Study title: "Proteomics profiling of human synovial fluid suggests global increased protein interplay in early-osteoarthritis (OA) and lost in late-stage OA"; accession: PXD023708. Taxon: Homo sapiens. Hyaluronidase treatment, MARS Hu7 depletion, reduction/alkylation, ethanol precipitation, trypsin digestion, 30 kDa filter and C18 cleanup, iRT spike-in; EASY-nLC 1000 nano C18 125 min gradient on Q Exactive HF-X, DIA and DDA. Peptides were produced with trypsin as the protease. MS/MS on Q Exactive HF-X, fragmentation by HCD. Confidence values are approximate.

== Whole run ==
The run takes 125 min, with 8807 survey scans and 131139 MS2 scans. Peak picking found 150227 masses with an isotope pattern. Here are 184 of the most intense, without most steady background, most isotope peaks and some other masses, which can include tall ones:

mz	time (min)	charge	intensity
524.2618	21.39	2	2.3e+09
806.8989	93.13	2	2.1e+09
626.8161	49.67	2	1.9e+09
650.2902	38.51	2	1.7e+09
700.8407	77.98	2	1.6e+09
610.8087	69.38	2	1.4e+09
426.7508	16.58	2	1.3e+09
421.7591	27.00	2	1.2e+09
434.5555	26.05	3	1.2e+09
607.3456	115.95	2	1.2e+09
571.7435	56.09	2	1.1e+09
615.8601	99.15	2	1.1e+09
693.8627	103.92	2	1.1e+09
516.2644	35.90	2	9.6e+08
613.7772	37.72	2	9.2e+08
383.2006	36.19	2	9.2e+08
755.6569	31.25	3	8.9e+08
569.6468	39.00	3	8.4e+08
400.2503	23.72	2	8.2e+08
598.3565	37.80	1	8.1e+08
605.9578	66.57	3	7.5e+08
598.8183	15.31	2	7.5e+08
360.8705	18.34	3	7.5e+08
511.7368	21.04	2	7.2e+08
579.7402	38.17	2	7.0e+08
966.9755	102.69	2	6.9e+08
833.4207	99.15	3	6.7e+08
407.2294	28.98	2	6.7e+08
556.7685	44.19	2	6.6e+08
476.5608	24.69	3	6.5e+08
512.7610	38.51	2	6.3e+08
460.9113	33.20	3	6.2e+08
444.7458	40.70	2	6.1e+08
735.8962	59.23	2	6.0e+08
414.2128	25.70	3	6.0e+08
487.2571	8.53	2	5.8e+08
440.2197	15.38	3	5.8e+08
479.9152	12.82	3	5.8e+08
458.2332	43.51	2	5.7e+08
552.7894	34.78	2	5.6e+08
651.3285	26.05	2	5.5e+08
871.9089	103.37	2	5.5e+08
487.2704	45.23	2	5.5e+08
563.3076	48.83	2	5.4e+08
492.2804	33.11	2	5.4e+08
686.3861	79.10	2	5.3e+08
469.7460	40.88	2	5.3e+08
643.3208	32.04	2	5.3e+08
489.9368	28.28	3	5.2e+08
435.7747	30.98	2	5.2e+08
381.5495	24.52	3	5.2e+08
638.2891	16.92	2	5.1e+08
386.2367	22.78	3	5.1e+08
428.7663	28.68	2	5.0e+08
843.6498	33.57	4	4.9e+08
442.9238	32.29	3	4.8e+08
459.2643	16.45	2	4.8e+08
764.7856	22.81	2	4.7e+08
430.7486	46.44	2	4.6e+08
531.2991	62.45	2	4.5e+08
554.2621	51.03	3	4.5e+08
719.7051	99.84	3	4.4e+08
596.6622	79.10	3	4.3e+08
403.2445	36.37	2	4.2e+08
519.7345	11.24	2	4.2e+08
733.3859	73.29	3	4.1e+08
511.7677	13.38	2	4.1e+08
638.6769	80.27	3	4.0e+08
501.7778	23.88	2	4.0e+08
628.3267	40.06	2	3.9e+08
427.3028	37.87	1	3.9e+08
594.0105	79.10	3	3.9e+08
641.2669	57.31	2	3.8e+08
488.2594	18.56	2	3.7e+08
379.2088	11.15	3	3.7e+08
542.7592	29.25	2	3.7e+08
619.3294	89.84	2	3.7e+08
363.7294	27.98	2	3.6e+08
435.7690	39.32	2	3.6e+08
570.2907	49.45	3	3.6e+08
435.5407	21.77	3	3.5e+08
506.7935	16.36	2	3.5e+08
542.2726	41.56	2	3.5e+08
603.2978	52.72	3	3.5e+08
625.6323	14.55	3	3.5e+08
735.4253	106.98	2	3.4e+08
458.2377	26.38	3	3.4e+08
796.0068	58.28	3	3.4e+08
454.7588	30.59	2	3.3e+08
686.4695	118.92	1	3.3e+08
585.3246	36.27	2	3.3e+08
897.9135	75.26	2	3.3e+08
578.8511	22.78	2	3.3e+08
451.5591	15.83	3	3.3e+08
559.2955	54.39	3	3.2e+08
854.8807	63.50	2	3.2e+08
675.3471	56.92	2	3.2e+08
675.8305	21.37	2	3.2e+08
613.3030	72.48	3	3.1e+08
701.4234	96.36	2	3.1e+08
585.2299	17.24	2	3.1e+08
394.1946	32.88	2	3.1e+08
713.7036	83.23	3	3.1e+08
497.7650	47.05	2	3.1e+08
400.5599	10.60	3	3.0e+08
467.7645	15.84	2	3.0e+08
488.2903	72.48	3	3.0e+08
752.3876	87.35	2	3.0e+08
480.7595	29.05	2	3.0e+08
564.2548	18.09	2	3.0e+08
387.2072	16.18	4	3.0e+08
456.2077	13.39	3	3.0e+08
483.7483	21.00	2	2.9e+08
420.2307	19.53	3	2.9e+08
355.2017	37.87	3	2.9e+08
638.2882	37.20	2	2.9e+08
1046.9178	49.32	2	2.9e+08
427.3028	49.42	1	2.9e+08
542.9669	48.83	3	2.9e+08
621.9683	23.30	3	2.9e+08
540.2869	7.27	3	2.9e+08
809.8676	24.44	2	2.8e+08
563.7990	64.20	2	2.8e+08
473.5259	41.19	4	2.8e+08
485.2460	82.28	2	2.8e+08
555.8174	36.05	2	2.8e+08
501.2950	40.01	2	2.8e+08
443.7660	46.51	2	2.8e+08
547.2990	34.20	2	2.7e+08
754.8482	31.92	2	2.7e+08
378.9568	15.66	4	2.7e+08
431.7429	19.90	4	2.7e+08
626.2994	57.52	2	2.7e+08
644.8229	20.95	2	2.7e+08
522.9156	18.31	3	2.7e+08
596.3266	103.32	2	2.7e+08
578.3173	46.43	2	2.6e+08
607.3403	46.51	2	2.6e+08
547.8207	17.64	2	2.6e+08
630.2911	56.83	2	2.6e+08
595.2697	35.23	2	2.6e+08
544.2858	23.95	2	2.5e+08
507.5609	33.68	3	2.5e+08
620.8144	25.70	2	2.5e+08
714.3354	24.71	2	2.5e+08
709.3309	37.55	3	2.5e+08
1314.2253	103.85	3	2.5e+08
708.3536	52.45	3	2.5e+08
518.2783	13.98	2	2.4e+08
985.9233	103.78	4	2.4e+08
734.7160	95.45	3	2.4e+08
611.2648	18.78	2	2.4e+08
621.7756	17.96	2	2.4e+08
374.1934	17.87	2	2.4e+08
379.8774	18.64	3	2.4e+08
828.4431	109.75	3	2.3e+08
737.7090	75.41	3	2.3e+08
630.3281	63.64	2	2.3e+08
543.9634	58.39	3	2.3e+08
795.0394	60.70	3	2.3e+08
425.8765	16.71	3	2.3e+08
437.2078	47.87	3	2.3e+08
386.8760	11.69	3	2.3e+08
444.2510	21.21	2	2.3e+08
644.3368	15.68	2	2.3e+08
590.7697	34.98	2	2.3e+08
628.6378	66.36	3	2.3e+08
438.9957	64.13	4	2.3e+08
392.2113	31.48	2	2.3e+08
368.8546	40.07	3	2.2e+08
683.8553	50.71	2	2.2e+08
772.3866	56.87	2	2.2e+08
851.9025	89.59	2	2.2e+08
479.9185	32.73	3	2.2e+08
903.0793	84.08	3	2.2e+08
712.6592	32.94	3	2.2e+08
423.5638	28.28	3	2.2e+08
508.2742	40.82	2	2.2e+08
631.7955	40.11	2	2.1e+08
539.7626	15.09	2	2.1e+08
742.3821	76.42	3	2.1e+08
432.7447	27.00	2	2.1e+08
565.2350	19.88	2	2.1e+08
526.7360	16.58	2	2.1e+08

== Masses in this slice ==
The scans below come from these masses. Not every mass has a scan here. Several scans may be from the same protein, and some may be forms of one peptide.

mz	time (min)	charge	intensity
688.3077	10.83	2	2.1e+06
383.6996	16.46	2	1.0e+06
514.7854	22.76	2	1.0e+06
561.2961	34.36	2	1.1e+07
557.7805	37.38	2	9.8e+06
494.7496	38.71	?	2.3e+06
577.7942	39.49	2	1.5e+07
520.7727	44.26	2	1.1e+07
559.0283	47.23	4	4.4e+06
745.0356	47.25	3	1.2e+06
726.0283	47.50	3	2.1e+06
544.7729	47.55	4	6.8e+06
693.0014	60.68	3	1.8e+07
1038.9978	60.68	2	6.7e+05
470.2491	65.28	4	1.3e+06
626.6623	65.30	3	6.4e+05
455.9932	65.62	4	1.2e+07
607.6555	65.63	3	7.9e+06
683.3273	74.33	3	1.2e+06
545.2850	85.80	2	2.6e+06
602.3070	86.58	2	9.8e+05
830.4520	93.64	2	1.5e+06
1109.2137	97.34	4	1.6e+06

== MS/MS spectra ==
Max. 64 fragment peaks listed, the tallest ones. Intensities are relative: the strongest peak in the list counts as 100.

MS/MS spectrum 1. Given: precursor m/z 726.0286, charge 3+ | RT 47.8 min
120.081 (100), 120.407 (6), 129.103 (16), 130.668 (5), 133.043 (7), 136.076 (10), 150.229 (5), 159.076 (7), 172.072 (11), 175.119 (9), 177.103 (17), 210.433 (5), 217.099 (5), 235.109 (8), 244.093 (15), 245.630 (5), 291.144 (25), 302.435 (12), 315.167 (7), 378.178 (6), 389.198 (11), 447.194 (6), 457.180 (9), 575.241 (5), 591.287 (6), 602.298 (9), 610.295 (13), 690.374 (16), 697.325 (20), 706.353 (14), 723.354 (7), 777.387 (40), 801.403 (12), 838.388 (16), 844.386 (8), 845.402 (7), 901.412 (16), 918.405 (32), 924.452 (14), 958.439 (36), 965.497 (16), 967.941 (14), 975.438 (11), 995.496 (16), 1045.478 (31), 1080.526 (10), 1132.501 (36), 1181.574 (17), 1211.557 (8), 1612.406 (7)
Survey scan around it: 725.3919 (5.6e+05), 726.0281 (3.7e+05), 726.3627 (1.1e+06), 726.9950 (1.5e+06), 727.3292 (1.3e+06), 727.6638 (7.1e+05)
Top hit: RLYGSEAFATDFQDSAAAKK
Assignment confidence: fairly confident
Protein: Alpha-1-antichymotrypsin (SERPINA3, P01011)
Marked peaks: 120.081 is imm F, 129.103 is y(1)-H2O, 136.076 is imm Y, 389.198 is b(7)++, 591.287 is y(11)++, 690.374 is y(7), 706.353 is b(6), 777.387 is b(7), 801.403 is y(8)-NH3, 924.452 is b(8), 965.497 is y(9), 995.496 is b(9), 1080.526 is y(10), 1181.574 is y(11), 1211.557 is b(11)

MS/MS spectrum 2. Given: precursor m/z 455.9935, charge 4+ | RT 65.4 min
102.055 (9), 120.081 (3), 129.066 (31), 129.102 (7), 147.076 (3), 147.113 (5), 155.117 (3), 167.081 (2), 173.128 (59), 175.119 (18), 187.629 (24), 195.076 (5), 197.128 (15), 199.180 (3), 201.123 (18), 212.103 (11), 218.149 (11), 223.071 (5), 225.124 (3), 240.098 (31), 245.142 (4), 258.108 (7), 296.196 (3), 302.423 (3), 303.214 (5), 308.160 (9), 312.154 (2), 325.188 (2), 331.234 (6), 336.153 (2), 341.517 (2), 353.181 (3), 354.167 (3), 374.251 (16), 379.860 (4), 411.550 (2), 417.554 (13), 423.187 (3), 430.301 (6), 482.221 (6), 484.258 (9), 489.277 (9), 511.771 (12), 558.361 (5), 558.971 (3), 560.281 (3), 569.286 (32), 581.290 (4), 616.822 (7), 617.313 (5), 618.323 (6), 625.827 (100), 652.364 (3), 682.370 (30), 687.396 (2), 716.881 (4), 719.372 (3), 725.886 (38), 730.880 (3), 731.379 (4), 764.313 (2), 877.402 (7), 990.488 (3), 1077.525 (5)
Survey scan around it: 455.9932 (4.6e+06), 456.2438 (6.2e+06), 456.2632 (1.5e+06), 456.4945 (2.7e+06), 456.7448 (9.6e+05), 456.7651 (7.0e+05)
Top hit: EQLSLLDRFTEDAKR
Assignment confidence: confident
Protein: Alpha-1-antichymotrypsin (SERPINA3, P01011)
Marked peaks: 102.055 is a(1), 120.081 is imm F, 173.128 is internal-LS-CO, 175.119 is y(1), 187.629 is y(3)++, 201.123 is internal-LS, 240.098 is b(2)-H2O, 245.142 is y(4)++, 258.108 is b(2), 303.214 is y(2), 341.517 is y(8)+++, 353.181 is b(3)-H2O, 354.167 is b(3)-NH3, 374.251 is y(3), 379.860 is y(9)+++, 417.554 is y(10)+++, 484.258 is y(12)+++, 489.277 is y(4), 511.771 is y(8)++, 560.281 is y(9)-H2O++, 569.286 is y(9)++, 616.822 is y(10)-H2O++, 617.313 is y(10)-NH3++, 618.323 is y(5), 625.827 is y(10)++, 682.370 is y(11)++, 716.881 is y(12)-H2O++, 719.372 is y(6), 725.886 is y(12)++

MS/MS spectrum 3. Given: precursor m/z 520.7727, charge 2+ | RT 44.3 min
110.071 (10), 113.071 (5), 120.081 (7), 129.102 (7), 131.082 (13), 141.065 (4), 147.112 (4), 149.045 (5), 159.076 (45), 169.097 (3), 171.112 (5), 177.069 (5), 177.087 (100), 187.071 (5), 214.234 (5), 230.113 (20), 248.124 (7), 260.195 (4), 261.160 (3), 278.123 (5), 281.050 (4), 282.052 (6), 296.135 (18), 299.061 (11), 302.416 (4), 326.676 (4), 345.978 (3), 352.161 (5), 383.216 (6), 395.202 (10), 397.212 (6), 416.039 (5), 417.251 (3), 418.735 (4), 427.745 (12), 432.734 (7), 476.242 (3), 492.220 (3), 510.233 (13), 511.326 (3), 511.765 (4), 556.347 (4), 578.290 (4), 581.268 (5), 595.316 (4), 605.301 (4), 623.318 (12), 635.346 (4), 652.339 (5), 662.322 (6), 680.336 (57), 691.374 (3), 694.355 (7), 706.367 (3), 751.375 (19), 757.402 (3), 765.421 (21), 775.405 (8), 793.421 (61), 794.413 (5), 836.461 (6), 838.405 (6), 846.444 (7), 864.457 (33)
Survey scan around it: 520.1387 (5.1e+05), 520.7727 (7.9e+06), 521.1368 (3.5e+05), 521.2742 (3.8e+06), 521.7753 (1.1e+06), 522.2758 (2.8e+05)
Top hit: GTHVDLGLASA
Assignment confidence: confident
Protein: Alpha-1-antichymotrypsin (SERPINA3, P01011)
Marked peaks: 110.071 is imm H, 131.082 is a(2), 141.065 is b(2)-H2O, 159.076 is b(2), 171.112 is internal-LG, 177.087 is y(2), 230.113 is y(3)-H2O, 248.124 is y(3), 278.123 is b(3)-H2O, 296.135 is b(3), 352.161 is internal-HVD, 395.202 is b(4), 397.212 is b(8)++, 432.734 is b(9)++, 492.220 is b(5)-H2O, 510.233 is b(5), 511.765 is parent-H2O++, 595.316 is a(6), 605.301 is b(6)-H2O, 623.318 is b(6), 652.339 is a(7), 662.322 is b(7)-H2O, 680.336 is b(7), 765.421 is a(8), 775.405 is b(8)-H2O, 793.421 is b(8), 836.461 is a(9), 846.444 is b(9)-H2O, 864.457 is b(9)

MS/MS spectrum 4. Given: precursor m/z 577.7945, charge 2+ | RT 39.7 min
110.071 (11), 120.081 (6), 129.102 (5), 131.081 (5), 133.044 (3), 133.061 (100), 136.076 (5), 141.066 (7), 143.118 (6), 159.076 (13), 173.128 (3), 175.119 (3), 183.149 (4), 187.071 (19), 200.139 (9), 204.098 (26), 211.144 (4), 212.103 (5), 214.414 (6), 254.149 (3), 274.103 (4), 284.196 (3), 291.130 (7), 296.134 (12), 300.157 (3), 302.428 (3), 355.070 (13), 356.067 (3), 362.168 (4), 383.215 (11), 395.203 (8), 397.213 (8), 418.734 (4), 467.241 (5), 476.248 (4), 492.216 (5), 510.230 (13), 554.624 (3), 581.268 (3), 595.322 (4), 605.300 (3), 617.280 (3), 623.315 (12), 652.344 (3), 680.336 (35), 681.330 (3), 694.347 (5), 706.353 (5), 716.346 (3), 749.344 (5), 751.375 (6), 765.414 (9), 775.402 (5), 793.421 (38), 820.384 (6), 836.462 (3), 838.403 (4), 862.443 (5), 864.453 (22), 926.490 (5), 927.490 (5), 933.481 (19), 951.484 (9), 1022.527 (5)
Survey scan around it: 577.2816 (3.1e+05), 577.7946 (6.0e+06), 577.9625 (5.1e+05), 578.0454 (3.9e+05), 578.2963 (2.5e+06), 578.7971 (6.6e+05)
Relative to scan 3, this peptide measures about 114.04 Da heavier. Recurring here: that scan's b(3), b(4), b(5), b(6), b(7), b(8), b(8)++ and b(9). Moved by the same mass: scan 3's y(2) to 291.130 (y(3) here), y(3) to 362.168 (y(4) here).
Top hit: GTHVDLGLASAN
Assignment confidence: confident
Protein: Alpha-1-antichymotrypsin (SERPINA3, P01011)
Marked peaks: 110.071 is imm H, 131.081 is a(2), 133.061 is y(1), 141.066 is b(2)-H2O, 159.076 is b(2), 187.071 is y(2)-NH3, 204.098 is y(2), 274.103 is y(3)-NH3, 284.196 is internal-LGL, 291.130 is y(3), 296.134 is b(3), 362.168 is y(4), 395.203 is b(4), 397.213 is b(8)++, 467.241 is b(10)-H2O++, 476.248 is b(10)++, 492.216 is b(5)-H2O, 510.230 is b(5), 595.322 is a(6), 605.300 is b(6)-H2O, 623.315 is b(6), 652.344 is a(7), 680.336 is b(7), 775.402 is b(8)-H2O, 793.421 is b(8), 836.462 is a(9), 864.453 is b(9), 933.481 is b(10)-H2O, 951.484 is b(10), 1022.527 is b(11)

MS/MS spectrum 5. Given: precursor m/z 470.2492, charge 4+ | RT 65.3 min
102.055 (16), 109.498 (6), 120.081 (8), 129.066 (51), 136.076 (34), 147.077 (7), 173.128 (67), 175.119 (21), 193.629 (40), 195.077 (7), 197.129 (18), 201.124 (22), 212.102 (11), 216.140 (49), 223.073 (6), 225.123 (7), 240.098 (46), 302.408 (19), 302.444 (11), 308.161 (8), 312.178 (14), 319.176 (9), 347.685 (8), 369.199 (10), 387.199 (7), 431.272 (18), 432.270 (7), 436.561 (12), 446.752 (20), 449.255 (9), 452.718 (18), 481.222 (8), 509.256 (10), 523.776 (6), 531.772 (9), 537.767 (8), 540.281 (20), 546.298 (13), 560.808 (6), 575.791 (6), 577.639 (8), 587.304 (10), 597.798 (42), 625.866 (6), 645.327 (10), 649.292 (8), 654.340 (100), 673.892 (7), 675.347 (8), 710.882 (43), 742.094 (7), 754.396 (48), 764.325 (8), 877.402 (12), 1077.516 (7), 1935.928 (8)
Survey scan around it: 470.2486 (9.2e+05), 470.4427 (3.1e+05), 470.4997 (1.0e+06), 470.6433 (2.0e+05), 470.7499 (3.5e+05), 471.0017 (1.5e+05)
Against scan 2, the neutral mass is about 57.02 Da heavier. The peaks in common include scan 2's y(1). Moved by the same mass, divided by the ion's charge: scan 2's y(3) to 431.272, y(3)++ to 216.140, y(4) to 546.298, y(5) to 675.347, y(8)++ to 540.281.
Top hit: EQLSLLDRFTEDAK[Carbamidomethyl]R
Assignment confidence: leaning
Protein: Alpha-1-antichymotrypsin (SERPINA3, P01011), if the peptide is right
Marked peaks: 102.055 is a(1), 120.081 is imm F, 173.128 is internal-LS-CO, 175.119 is y(1), 201.124 is internal-LS, 216.140 is y(3)++, 240.098 is b(2)-H2O, 431.272 is y(3), 436.561 is y(10)+++, 531.772 is y(8)-NH3++, 540.281 is y(8)++, 546.298 is y(4), 597.798 is y(9)++, 645.327 is y(10)-H2O++, 654.340 is y(10)++, 675.347 is y(5), 710.882 is y(11)++, 754.396 is y(12)++

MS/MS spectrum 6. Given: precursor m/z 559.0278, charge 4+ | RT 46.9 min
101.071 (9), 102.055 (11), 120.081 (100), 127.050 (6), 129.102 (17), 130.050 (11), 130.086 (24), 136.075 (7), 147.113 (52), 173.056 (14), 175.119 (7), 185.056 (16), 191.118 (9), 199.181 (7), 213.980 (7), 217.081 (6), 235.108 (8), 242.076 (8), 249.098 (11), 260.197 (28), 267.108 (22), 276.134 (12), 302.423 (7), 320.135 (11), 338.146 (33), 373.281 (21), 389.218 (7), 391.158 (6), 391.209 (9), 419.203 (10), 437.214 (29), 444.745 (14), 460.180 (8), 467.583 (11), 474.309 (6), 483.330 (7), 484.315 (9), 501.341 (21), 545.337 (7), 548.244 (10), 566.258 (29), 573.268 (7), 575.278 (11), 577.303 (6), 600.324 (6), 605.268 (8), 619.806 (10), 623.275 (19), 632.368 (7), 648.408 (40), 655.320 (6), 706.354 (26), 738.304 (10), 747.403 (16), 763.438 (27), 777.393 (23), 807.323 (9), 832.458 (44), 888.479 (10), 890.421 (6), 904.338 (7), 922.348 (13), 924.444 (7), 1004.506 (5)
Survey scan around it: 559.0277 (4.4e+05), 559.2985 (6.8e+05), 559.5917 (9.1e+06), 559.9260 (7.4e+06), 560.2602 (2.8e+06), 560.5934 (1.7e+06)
Compared with scan 1, this peptide measures about 57.02 Da heavier. Recurring here: scan 1's b(6), b(7) and b(8). Shifted by that mass, divided by the ion's charge: that scan's y(7) to 747.403, y(11)++ to 619.806.
Top hit: RLYGSEAFATDFQDSAAAK[Carbamidomethyl]K
Assignment confidence: leaning
Protein: Alpha-1-antichymotrypsin (SERPINA3, P01011), if the peptide is right
Marked peaks: 101.071 is imm Q, 102.055 is imm E, 120.081 is imm F, 129.102 is y(1)-H2O, 130.086 is y(1)-NH3, 136.075 is imm Y, 147.113 is y(1), 391.158 is internal-DFQ, 437.214 is y(12)+++, 474.309 is y(4), 545.337 is y(5), 577.303 is b(5), 619.806 is y(11)++, 632.368 is y(6), 655.320 is y(12)++, 706.354 is b(6), 747.403 is y(7), 777.393 is b(7), 924.444 is b(8), 1004.506 is y(9)-H2O

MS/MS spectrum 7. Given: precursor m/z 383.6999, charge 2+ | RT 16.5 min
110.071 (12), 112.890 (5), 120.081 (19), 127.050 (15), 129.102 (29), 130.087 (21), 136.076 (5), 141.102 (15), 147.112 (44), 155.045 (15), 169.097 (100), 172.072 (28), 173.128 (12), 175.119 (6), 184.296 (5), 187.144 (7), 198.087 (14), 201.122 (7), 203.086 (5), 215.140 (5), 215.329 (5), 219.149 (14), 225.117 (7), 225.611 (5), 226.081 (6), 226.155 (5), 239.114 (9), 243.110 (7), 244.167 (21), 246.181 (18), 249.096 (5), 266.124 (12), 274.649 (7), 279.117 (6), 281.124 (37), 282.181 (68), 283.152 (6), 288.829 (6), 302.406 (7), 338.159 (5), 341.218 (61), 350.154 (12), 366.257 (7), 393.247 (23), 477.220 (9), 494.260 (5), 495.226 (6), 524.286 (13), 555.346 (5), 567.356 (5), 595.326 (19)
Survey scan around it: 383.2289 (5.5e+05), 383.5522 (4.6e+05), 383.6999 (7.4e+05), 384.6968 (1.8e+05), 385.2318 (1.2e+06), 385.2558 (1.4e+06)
Top hit: GNAMFVK
Assignment confidence: confident
Protein: Alpha-1-antichymotrypsin (SERPINA3, P01011)
Marked peaks: 120.081 is imm F, 129.102 is y(1)-H2O, 130.087 is y(1)-NH3, 147.112 is y(1), 155.045 is b(2)-NH3, 172.072 is b(2), 226.081 is b(3)-NH3, 243.110 is b(3), 246.181 is y(2), 350.154 is internal-AMF, 393.247 is y(3), 524.286 is y(4), 595.326 is y(5)

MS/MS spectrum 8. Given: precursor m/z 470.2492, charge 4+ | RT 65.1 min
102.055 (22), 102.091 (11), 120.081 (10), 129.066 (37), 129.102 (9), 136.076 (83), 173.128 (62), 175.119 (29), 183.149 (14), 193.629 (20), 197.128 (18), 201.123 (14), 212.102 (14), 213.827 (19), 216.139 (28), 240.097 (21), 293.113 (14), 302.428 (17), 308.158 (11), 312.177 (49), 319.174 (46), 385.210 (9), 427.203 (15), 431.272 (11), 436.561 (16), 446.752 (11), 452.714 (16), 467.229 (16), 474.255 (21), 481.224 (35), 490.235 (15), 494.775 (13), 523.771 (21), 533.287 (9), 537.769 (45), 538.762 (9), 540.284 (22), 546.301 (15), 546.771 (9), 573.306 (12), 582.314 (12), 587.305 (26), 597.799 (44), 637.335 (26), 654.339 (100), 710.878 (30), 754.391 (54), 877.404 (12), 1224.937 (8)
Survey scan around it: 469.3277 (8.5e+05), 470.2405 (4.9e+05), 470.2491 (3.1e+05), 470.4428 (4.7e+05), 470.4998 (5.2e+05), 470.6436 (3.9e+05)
Compared with scan 2, the neutral mass is about 57.02 Da heavier. The peaks in common include scan 2's y(1). Moved by the same mass, divided by the ion's charge: that scan's y(3) to 431.272, y(3)++ to 216.139, y(4) to 546.301, y(8)++ to 540.284, y(9)++ to 597.799.
Top hit: EQLSLLDRFTEDAK[Carbamidomethyl]R
Assignment confidence: leaning
Protein: Alpha-1-antichymotrypsin (SERPINA3, P01011), if the peptide is right
Marked peaks: 102.055 is a(1), 120.081 is imm F, 175.119 is y(1), 216.139 is y(3)++, 240.097 is b(2)-H2O, 431.272 is y(3), 436.561 is y(10)+++, 474.255 is y(11)+++, 540.284 is y(8)++, 546.301 is y(4), 597.799 is y(9)++, 654.339 is y(10)++, 710.878 is y(11)++, 754.391 is y(12)++

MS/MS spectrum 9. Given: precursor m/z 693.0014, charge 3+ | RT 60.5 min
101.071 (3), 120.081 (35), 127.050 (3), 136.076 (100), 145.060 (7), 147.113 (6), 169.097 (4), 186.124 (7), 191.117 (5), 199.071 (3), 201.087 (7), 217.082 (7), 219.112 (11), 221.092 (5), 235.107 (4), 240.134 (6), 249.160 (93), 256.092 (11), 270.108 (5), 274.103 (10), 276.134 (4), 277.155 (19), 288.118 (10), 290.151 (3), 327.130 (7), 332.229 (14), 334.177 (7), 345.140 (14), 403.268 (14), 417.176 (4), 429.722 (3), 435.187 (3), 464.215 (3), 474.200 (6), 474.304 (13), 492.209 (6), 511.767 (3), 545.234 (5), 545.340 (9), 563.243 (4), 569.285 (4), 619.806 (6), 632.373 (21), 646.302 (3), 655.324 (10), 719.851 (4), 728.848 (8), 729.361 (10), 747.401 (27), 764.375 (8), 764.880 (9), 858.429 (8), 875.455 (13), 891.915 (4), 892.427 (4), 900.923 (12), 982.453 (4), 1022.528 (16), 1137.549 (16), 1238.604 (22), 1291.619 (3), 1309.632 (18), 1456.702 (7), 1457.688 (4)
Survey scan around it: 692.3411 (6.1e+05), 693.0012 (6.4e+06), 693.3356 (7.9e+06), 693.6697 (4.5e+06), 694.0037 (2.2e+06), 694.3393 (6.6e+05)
Top hit: LYGSEAFATDFQDSAAAK[Carbamidomethyl]K
Assignment confidence: fairly confident
Protein: Alpha-1-antichymotrypsin (SERPINA3, P01011)
Marked peaks: 101.071 is imm Q, 120.081 is imm F, 127.050 is internal-GS-H2O, 136.076 is imm Y, 145.060 is internal-GS, 147.113 is y(1), 191.117 is internal-AF-CO, 199.071 is internal-SE-H2O, 201.087 is internal-EA, 217.082 is internal-SE, 219.112 is internal-AF, 221.092 is internal-YG, 249.160 is a(2), 256.092 is internal-GSE-H2O, 270.108 is internal-SEA-H2O, 274.103 is internal-GSE, 276.134 is internal-FQ, 277.155 is b(2), 288.118 is internal-SEA, 290.151 is internal-AFA, 332.229 is y(2), 334.177 is b(3), 345.140 is internal-GSEA, 403.268 is y(3), 429.722 is y(8)-NH3++, 435.187 is internal-SEAF, 474.304 is y(4), 492.209 is internal-TDFQ, 511.767 is y(9)++, 545.340 is y(5), 569.285 is y(10)++, 619.806 is y(11)++, 632.373 is y(6), 655.324 is y(12)++, 719.851 is y(13)-H2O++, 728.848 is y(13)++, 747.401 is y(7), 764.375 is y(14)++, 764.880 is y(14)++ isotope, 858.429 is y(8)-NH3, 875.455 is y(8), 891.915 is y(17)-H2O++, 900.923 is y(17)++, 982.453 is y(18)++, 1022.528 is y(9), 1137.549 is y(10), 1238.604 is y(11), 1291.619 is y(12)-H2O, 1309.632 is y(12), 1456.702 is y(13)

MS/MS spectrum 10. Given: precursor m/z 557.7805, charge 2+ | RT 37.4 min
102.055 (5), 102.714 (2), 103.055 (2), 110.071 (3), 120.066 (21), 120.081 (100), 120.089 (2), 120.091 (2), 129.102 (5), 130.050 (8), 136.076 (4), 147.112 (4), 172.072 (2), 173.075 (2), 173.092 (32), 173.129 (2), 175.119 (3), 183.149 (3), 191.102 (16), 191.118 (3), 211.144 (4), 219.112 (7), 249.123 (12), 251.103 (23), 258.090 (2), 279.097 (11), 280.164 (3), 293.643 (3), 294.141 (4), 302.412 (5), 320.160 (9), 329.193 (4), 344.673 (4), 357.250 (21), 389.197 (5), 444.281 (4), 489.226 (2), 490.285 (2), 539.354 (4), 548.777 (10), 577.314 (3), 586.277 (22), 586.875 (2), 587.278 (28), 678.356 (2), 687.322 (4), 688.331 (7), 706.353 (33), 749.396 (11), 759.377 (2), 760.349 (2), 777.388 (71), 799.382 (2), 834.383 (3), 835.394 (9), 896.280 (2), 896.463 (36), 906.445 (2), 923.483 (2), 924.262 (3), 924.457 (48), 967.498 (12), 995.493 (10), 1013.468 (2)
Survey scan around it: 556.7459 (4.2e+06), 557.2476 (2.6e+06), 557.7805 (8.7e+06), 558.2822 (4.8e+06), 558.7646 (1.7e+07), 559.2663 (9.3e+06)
Compared with scan 1, the neutral mass is about 1061.52 Da lighter. Recurring here: scan 1's b(6), b(7), b(7)++, b(8) and b(9).
Top hit: RLYGSEAFAT
Assignment confidence: confident
Protein: Alpha-1-antichymotrypsin (SERPINA3, P01011)
Marked peaks: 102.055 is y(1)-H2O, 120.066 is y(1), 120.081 is imm F, 136.076 is imm Y, 173.092 is y(2)-H2O, 191.102 is y(2), 191.118 is internal-AF-CO, 219.112 is internal-AF, 320.160 is y(3)-H2O, 344.673 is b(6)-H2O++, 389.197 is b(7)++, 548.777 is parent-H2O++, 577.314 is b(5), 678.356 is a(6), 688.331 is b(6)-H2O, 706.353 is b(6), 749.396 is a(7), 759.377 is b(7)-H2O, 777.388 is b(7), 896.463 is a(8), 906.445 is b(8)-H2O, 924.457 is b(8), 967.498 is a(9), 995.493 is b(9)

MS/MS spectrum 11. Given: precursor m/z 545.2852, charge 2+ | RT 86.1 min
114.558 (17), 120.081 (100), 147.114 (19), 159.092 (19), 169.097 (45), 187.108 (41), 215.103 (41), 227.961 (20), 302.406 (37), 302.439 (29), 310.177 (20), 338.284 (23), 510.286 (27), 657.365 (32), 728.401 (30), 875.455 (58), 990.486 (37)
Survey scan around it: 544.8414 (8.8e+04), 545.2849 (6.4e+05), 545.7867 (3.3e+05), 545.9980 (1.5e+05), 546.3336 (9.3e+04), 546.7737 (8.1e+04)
Top hit: VDFAFSLYK
Assignment confidence: confident
Protein: Alpha-1-antichymotrypsin (SERPINA3, P01011) (or a close relative)
Marked peaks: 120.081 is imm F, 147.114 is y(1), 187.108 is a(2), 215.103 is b(2), 310.177 is y(2), 510.286 is y(4), 657.365 is y(5), 728.401 is y(6), 875.455 is y(7), 990.486 is y(8)

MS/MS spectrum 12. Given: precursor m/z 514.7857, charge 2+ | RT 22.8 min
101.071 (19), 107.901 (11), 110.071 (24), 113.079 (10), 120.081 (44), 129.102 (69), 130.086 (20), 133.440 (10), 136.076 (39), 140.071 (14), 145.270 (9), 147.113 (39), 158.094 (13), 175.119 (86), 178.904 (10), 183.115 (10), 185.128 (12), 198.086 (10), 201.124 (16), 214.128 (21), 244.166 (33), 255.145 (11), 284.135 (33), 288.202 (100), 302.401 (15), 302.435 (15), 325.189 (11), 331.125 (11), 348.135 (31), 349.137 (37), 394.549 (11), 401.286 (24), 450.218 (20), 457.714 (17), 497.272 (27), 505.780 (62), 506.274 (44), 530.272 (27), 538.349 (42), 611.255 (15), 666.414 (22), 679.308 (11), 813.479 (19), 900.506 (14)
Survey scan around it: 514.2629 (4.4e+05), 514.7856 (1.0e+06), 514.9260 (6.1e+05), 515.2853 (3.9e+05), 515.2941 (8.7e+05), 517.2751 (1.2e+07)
Top hit: QSFQHLLR
Assignment confidence: confident
Protein: Alpha-1-antichymotrypsin (SERPINA3, P01011)
Marked peaks: 101.071 is a(1), 110.071 is imm H, 120.081 is imm F, 158.094 is y(1)-NH3, 175.119 is y(1), 198.086 is b(2)-H2O, 288.202 is y(2), 325.189 is y(5)-NH3++, 401.286 is y(3), 505.780 is parent-H2O++, 506.274 is parent-NH3++, 538.349 is y(4), 611.255 is b(5)-NH3, 666.414 is y(5), 813.479 is y(6), 900.506 is y(7)

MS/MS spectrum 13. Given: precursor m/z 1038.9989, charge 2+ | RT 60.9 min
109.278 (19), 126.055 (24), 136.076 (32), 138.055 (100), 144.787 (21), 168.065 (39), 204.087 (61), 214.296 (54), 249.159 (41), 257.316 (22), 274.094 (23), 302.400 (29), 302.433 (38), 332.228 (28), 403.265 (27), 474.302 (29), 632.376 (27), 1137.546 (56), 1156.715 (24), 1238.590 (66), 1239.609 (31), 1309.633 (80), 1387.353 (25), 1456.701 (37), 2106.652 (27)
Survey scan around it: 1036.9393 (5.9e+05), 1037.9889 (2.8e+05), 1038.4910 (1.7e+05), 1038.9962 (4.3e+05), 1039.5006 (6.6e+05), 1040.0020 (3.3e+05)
Top hit: LYGSEAFATDFQDSAAAK[Carbamidomethyl]K
Assignment confidence: tentative
Protein: Alpha-1-antichymotrypsin (SERPINA3, P01011), if the peptide is right
Marked peaks: 136.076 is imm Y, 249.159 is a(2), 332.228 is y(2), 403.265 is y(3), 474.302 is y(4), 632.376 is y(6), 1137.546 is y(10), 1238.590 is y(11), 1309.633 is y(12), 1456.701 is y(13)

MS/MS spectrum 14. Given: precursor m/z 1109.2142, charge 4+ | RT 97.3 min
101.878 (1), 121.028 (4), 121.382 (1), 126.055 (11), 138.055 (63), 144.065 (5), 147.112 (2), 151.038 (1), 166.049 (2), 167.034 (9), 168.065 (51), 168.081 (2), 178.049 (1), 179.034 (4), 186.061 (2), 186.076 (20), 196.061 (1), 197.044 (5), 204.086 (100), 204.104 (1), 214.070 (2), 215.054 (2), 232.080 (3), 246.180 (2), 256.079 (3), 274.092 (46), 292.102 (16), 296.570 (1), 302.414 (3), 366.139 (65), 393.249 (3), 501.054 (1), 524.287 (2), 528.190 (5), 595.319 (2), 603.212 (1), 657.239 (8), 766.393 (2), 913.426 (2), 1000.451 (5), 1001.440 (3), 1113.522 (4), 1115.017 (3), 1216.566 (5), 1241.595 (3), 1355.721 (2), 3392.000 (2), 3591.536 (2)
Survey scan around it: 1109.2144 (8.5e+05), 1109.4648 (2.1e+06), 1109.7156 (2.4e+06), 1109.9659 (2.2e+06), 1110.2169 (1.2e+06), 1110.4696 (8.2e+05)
Top hit: TLN[Glycan:HexNAc4Hex5NeuAc2]QSSDELQLSM[Oxidation]GNAMFVK
Assignment confidence: fairly confident
Protein: Alpha-1-antichymotrypsin (SERPINA3, P01011)
Marked peaks: 138.055 is HexNAc fragment, 144.065 is HexNAc fragment, 147.112 is y(1), 168.065 is HexNAc-2H2O, 186.076 is HexNAc-H2O, 204.086 is HexNAc, 246.180 is y(2), 274.092 is NeuAc-H2O, 292.102 is NeuAc, 366.139 is HexHexNAc, 393.249 is y(3), 524.287 is y(4), 528.190 is Hex2HexNAc, 595.319 is y(5), 657.239 is HexHexNAcNeuAc, 766.393 is y(7), 913.426 is y(8), 1000.451 is y(9), 1113.522 is y(10), 1115.017 is Y0++, 1216.566 is Y1++, 1241.595 is y(11)

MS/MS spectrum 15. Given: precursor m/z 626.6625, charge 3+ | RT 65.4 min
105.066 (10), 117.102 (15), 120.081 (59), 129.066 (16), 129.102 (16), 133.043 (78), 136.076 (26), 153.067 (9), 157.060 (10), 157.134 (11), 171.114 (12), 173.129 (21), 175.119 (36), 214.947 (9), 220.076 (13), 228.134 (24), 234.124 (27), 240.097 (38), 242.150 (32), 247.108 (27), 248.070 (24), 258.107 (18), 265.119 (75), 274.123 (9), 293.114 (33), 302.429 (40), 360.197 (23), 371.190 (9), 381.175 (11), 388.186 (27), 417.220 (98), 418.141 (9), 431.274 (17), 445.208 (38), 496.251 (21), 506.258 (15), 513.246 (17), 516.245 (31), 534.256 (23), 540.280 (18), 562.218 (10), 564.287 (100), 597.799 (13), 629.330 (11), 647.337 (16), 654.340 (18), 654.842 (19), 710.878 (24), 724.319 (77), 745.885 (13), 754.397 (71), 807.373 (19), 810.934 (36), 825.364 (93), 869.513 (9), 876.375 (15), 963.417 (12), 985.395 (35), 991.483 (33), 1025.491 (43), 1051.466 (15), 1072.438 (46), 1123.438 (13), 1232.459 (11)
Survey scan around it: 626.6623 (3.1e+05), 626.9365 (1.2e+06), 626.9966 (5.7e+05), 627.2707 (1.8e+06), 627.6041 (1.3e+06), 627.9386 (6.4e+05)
Against scan 2, the neutral mass is about 57.02 Da heavier. Recurring here: that scan's b(2) and y(1). Shifted by that mass, divided by the ion's charge: that scan's y(3) to 431.274, y(8)++ to 540.280, y(9)++ to 597.799, y(10)++ to 654.340, y(11)++ to 710.878.
Top hit: EQLSLLDRFTEDAK[Carbamidomethyl]R
Assignment confidence: leaning
Protein: Alpha-1-antichymotrypsin (SERPINA3, P01011), if the peptide is right
Marked peaks: 120.081 is imm F, 175.119 is y(1), 240.097 is b(2)-H2O, 258.107 is b(2), 371.190 is b(3), 431.274 is y(3), 540.280 is y(8)++, 597.799 is y(9)++, 654.340 is y(10)++, 654.842 is y(10)++ isotope, 710.878 is y(11)++, 745.885 is y(12)-NH3++, 754.397 is y(12)++, 810.934 is y(13)++

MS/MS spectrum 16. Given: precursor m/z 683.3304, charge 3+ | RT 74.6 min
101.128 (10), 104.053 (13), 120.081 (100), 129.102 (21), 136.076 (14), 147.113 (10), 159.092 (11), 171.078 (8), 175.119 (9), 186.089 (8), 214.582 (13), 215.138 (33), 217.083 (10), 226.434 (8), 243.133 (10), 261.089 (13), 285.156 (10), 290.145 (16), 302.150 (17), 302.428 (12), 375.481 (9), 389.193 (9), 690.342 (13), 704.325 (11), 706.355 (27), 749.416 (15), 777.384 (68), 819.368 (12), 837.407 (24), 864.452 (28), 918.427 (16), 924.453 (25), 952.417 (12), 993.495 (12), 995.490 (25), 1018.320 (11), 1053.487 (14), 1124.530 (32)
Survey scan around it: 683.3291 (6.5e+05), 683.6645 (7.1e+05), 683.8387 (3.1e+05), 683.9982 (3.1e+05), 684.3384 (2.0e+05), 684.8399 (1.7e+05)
Compared with scan 1, this peptide measures about 128.09 Da lighter. Recurring here: that scan's b(6), b(7), b(7)++, b(8) and b(9). Shifted by that mass: scan 1's y(9) to 837.407 (y(8) here), y(11) to 1053.487 (y(10) here).
Top hit: RLYGSEAFATDFQDSAAAK
Assignment confidence: fairly confident
Protein: Alpha-1-antichymotrypsin (SERPINA3, P01011)
Marked peaks: 120.081 is imm F, 129.102 is y(1)-H2O, 136.076 is imm Y, 147.113 is y(1), 217.083 is internal-SE, 389.193 is b(7)++, 690.342 is y(7), 706.355 is b(6), 777.384 is b(7), 837.407 is y(8), 924.453 is b(8), 995.490 is b(9), 1053.487 is y(10), 1124.530 is y(11)

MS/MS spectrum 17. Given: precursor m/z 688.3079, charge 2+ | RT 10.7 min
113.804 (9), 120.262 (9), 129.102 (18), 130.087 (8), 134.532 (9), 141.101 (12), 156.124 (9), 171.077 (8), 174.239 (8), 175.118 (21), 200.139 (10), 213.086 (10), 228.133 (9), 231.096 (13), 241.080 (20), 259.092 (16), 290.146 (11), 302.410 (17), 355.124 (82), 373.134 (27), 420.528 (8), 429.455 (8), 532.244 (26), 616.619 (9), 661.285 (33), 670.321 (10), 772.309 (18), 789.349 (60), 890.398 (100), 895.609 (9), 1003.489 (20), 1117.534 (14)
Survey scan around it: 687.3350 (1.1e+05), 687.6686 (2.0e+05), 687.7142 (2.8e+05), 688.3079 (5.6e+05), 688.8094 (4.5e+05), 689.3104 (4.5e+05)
Top hit: EENLTQENQDR
Assignment confidence: confident
Protein: Alpha-1-antichymotrypsin (SERPINA3, P01011)
Marked peaks: 175.118 is y(1), 200.139 is internal-NL-CO, 228.133 is internal-NL, 231.096 is a(2), 241.080 is b(2)-H2O, 259.092 is b(2), 290.146 is y(2), 355.124 is b(3)-H2O, 373.134 is b(3), 532.244 is y(4), 661.285 is y(5), 772.309 is y(6)-NH3, 789.349 is y(6), 890.398 is y(7), 1003.489 is y(8), 1117.534 is y(9)

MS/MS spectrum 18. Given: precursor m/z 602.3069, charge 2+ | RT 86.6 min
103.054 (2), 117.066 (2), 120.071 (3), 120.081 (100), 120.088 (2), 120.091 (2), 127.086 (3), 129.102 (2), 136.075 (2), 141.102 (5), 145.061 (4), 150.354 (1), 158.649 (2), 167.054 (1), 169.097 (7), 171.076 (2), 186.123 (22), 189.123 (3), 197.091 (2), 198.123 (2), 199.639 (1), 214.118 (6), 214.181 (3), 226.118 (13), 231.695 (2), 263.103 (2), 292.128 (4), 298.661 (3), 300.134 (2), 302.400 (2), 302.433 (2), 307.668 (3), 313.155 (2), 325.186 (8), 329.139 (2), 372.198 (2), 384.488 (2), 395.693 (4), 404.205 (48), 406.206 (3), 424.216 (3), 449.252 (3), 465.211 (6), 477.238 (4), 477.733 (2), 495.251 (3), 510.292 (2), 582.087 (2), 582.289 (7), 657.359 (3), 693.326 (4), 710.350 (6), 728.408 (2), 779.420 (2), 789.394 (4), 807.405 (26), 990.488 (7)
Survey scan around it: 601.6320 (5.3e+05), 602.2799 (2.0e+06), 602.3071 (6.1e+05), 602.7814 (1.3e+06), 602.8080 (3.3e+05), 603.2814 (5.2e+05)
Against scan 11, this peptide measures about 114.04 Da heavier. Recurring here: scan 11's y(4), y(5), y(6) and y(8). Moved by the same mass: scan 11's b(2) to 329.139 (b(3) here).
Top hit: NVDFAFSLYK
Assignment confidence: leaning
Protein: Alpha-1-antichymotrypsin (SERPINA3, P01011) (or a close relative), if the peptide is right
Marked peaks: 120.081 is imm F, 129.102 is y(1)-H2O, 136.075 is imm Y, 186.123 is a(2), 197.091 is b(2)-NH3, 214.118 is b(2), 263.103 is internal-DF, 329.139 is b(3), 510.292 is y(4), 657.359 is y(5), 728.408 is y(6), 990.488 is y(8)

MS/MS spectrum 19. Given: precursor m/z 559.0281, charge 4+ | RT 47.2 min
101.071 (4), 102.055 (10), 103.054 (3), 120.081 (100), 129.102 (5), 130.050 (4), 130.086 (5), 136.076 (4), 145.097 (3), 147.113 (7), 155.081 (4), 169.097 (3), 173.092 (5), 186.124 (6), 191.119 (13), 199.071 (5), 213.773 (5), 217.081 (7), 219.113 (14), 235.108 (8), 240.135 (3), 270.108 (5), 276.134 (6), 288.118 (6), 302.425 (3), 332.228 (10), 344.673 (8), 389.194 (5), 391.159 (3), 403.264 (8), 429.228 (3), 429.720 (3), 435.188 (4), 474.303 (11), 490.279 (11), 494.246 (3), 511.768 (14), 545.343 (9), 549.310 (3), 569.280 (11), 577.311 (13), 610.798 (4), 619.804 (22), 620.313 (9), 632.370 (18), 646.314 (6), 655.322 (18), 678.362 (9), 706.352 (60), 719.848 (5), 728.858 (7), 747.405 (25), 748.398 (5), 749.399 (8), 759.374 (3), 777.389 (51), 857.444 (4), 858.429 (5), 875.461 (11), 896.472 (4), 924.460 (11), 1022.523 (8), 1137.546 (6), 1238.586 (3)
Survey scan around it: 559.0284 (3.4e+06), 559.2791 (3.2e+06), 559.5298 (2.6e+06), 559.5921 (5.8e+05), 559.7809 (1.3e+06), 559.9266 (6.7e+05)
Against scan 1, the neutral mass is about 57.02 Da heavier. Shared peaks include scan 1's b(6), b(7), b(7)++ and b(8). Shifted by that mass, divided by the ion's charge: that scan's y(7) to 747.405, y(9) to 1022.523, y(10) to 1137.546, y(11) to 1238.586, y(11)++ to 619.804.
Top hit: RLYGSEAFATDFQDSAAAK[Carbamidomethyl]K
Assignment confidence: fairly confident
Protein: Alpha-1-antichymotrypsin (SERPINA3, P01011)
Marked peaks: 101.071 is imm Q, 102.055 is imm E, 120.081 is imm F, 129.102 is y(1)-H2O, 130.086 is y(1)-NH3, 136.076 is imm Y, 145.097 is internal-AT-CO, 147.113 is y(1), 155.081 is internal-AT-H2O, 173.092 is internal-AT, 191.119 is internal-AF-CO, 199.071 is internal-SE-H2O, 217.081 is internal-SE, 219.113 is internal-AF, 270.108 is internal-SEA-H2O, 276.134 is internal-FQ, 288.118 is internal-SEA, 332.228 is y(2), 344.673 is b(6)-H2O++, 389.194 is b(7)++, 391.159 is internal-DFQ, 403.264 is y(3), 429.228 is y(8)-H2O++, 429.720 is y(8)-NH3++, 435.188 is internal-SEAF, 474.303 is y(4), 490.279 is b(4), 511.768 is y(9)++, 545.343 is y(5), 549.310 is a(5), 569.280 is y(10)++, 577.311 is b(5), 610.798 is y(11)-H2O++, 619.804 is y(11)++, 632.370 is y(6), 646.314 is y(12)-H2O++, 655.322 is y(12)++, 706.352 is b(6), 719.848 is y(13)-H2O++, 728.858 is y(13)++, 747.405 is y(7), 749.399 is a(7), 759.374 is b(7)-H2O, 777.389 is b(7), 857.444 is y(8)-H2O, 858.429 is y(8)-NH3, 875.461 is y(8), 924.460 is b(8), 1022.523 is y(9), 1137.546 is y(10), 1238.586 is y(11)

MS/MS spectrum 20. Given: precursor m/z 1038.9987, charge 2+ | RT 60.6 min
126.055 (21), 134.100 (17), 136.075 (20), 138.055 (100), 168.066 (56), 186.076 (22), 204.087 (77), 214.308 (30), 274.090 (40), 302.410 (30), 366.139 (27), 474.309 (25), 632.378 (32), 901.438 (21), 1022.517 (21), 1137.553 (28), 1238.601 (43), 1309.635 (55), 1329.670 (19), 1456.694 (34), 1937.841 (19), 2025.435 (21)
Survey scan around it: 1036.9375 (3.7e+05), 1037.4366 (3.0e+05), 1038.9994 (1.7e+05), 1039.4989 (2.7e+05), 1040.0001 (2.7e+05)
Top hit: LYGSEAFATDFQDSAAAK[Carbamidomethyl]K
Assignment confidence: doubtful
Protein: Alpha-1-antichymotrypsin (SERPINA3, P01011), if the peptide is right
Marked peaks: 136.075 is imm Y, 474.309 is y(4), 632.378 is y(6), 1022.517 is y(9), 1137.553 is y(10), 1238.601 is y(11), 1309.635 is y(12), 1456.694 is y(13)

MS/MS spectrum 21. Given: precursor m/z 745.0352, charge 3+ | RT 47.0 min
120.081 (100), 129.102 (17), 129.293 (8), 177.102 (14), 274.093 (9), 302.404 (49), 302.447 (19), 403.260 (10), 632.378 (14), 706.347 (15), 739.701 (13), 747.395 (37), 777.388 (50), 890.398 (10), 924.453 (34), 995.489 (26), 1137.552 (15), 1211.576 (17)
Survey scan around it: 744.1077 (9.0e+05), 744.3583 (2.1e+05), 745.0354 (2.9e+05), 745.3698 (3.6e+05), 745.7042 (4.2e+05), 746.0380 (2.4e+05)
Top hit: RLYGSEAFATDFQDSAAAK[Carbamidomethyl]K
Assignment confidence: doubtful
Protein: Alpha-1-antichymotrypsin (SERPINA3, P01011), if the peptide is right
Marked peaks: 120.081 is imm F, 129.102 is y(1)-H2O, 403.260 is y(3), 632.378 is y(6), 706.347 is b(6), 747.395 is y(7), 777.388 is b(7), 924.453 is b(8), 995.489 is b(9), 1137.552 is y(10), 1211.576 is b(11)

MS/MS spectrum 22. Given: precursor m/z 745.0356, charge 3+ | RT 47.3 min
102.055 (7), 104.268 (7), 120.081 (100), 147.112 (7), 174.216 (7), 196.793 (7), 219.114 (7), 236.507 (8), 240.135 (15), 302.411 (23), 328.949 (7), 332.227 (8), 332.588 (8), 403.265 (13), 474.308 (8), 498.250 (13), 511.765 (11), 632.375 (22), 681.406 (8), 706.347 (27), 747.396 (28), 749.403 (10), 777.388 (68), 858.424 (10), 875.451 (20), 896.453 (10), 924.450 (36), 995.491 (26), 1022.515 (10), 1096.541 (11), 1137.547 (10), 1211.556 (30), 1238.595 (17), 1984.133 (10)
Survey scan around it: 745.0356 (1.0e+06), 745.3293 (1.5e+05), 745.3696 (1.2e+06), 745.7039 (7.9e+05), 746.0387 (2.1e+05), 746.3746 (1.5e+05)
Same neutral mass as scan 19, in a different charge state and at about the same time. Recurring here: scan 19's y(4), y(6), y(7), y(8), y(9), y(9)++, y(10) and y(11).
Top hit: RLYGSEAFATDFQDSAAAK[Carbamidomethyl]K
Assignment confidence: fairly confident
Protein: Alpha-1-antichymotrypsin (SERPINA3, P01011)
Marked peaks: 102.055 is imm E, 120.081 is imm F, 147.112 is y(1), 219.114 is internal-AF, 332.227 is y(2), 403.265 is y(3), 474.308 is y(4), 498.250 is b(9)++, 511.765 is y(9)++, 632.375 is y(6), 706.347 is b(6), 747.396 is y(7), 777.388 is b(7), 858.424 is y(8)-NH3, 875.451 is y(8), 896.453 is a(8), 924.450 is b(8), 995.491 is b(9), 1022.515 is y(9), 1096.541 is b(10), 1137.547 is y(10), 1211.556 is b(11), 1238.595 is y(11)

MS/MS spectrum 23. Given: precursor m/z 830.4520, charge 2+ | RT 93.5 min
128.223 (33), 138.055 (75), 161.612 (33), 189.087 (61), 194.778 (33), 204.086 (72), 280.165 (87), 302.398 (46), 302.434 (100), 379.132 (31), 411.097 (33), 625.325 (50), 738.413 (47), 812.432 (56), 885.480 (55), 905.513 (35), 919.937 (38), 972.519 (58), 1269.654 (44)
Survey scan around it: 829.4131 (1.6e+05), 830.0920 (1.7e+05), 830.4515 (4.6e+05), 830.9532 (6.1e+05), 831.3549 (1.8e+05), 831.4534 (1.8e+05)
Top hit: APDKNVIFSPLSISTA
Assignment confidence: fairly confident
Protein: Alpha-1-antichymotrypsin (SERPINA3, P01011)
Marked peaks: 625.325 is b(6), 738.413 is b(7), 885.480 is b(8), 972.519 is b(9)

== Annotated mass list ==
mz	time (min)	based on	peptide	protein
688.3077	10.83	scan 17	EENLTQENQDR	SERPINA3
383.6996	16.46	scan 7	GNAMFVK	SERPINA3
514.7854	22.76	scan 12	QSFQHLLR	SERPINA3
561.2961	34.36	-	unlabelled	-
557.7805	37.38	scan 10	RLYGSEAFAT	SERPINA3
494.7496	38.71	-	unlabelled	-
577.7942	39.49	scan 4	GTHVDLGLASAN	SERPINA3
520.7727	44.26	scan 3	GTHVDLGLASA	SERPINA3
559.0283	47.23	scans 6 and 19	RLYGSEAFATDFQDSAAAK[Carbamidomethyl]K	SERPINA3
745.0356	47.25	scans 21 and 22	RLYGSEAFATDFQDSAAAK[Carbamidomethyl]K	SERPINA3
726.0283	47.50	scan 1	RLYGSEAFATDFQDSAAAKK	SERPINA3
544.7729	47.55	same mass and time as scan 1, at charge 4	RLYGSEAFATDFQDSAAAKK	SERPINA3
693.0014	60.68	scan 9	LYGSEAFATDFQDSAAAK[Carbamidomethyl]K	SERPINA3
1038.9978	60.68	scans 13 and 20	LYGSEAFATDFQDSAAAK[Carbamidomethyl]K (only a guess)	SERPINA3, if the peptide is right
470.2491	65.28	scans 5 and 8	EQLSLLDRFTEDAK[Carbamidomethyl]R (uncertain)	SERPINA3, if the peptide is right
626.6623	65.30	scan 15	EQLSLLDRFTEDAK[Carbamidomethyl]R (uncertain)	SERPINA3, if the peptide is right
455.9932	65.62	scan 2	EQLSLLDRFTEDAKR	SERPINA3
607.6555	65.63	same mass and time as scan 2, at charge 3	EQLSLLDRFTEDAKR	SERPINA3
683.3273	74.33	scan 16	RLYGSEAFATDFQDSAAAK	SERPINA3
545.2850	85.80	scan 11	VDFAFSLYK	SERPINA3 (or a close relative)
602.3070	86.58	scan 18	NVDFAFSLYK (uncertain)	SERPINA3 (or a close relative), if the peptide is right
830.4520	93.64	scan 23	APDKNVIFSPLSISTA	SERPINA3
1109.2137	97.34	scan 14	TLN[Glycan:HexNAc4Hex5NeuAc2]QSSDELQLSM[Oxidation]GNAMFVK	SERPINA3

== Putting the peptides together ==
- Scans 1, 2, 3, 4, 7, 9, 10, 11, 12, 14, 16, 17, 19, 22 and 23: 13 peptides of Alpha-1-antichymotrypsin (SERPINA3, P01011). These scans cover residues 31-62, 68-83 and 117-178 of its 423 residues. 1 of the peptides could also come from a close relative. Scans 5, 6, 8, 13, 15, 18, 20 and 21 may belong here too.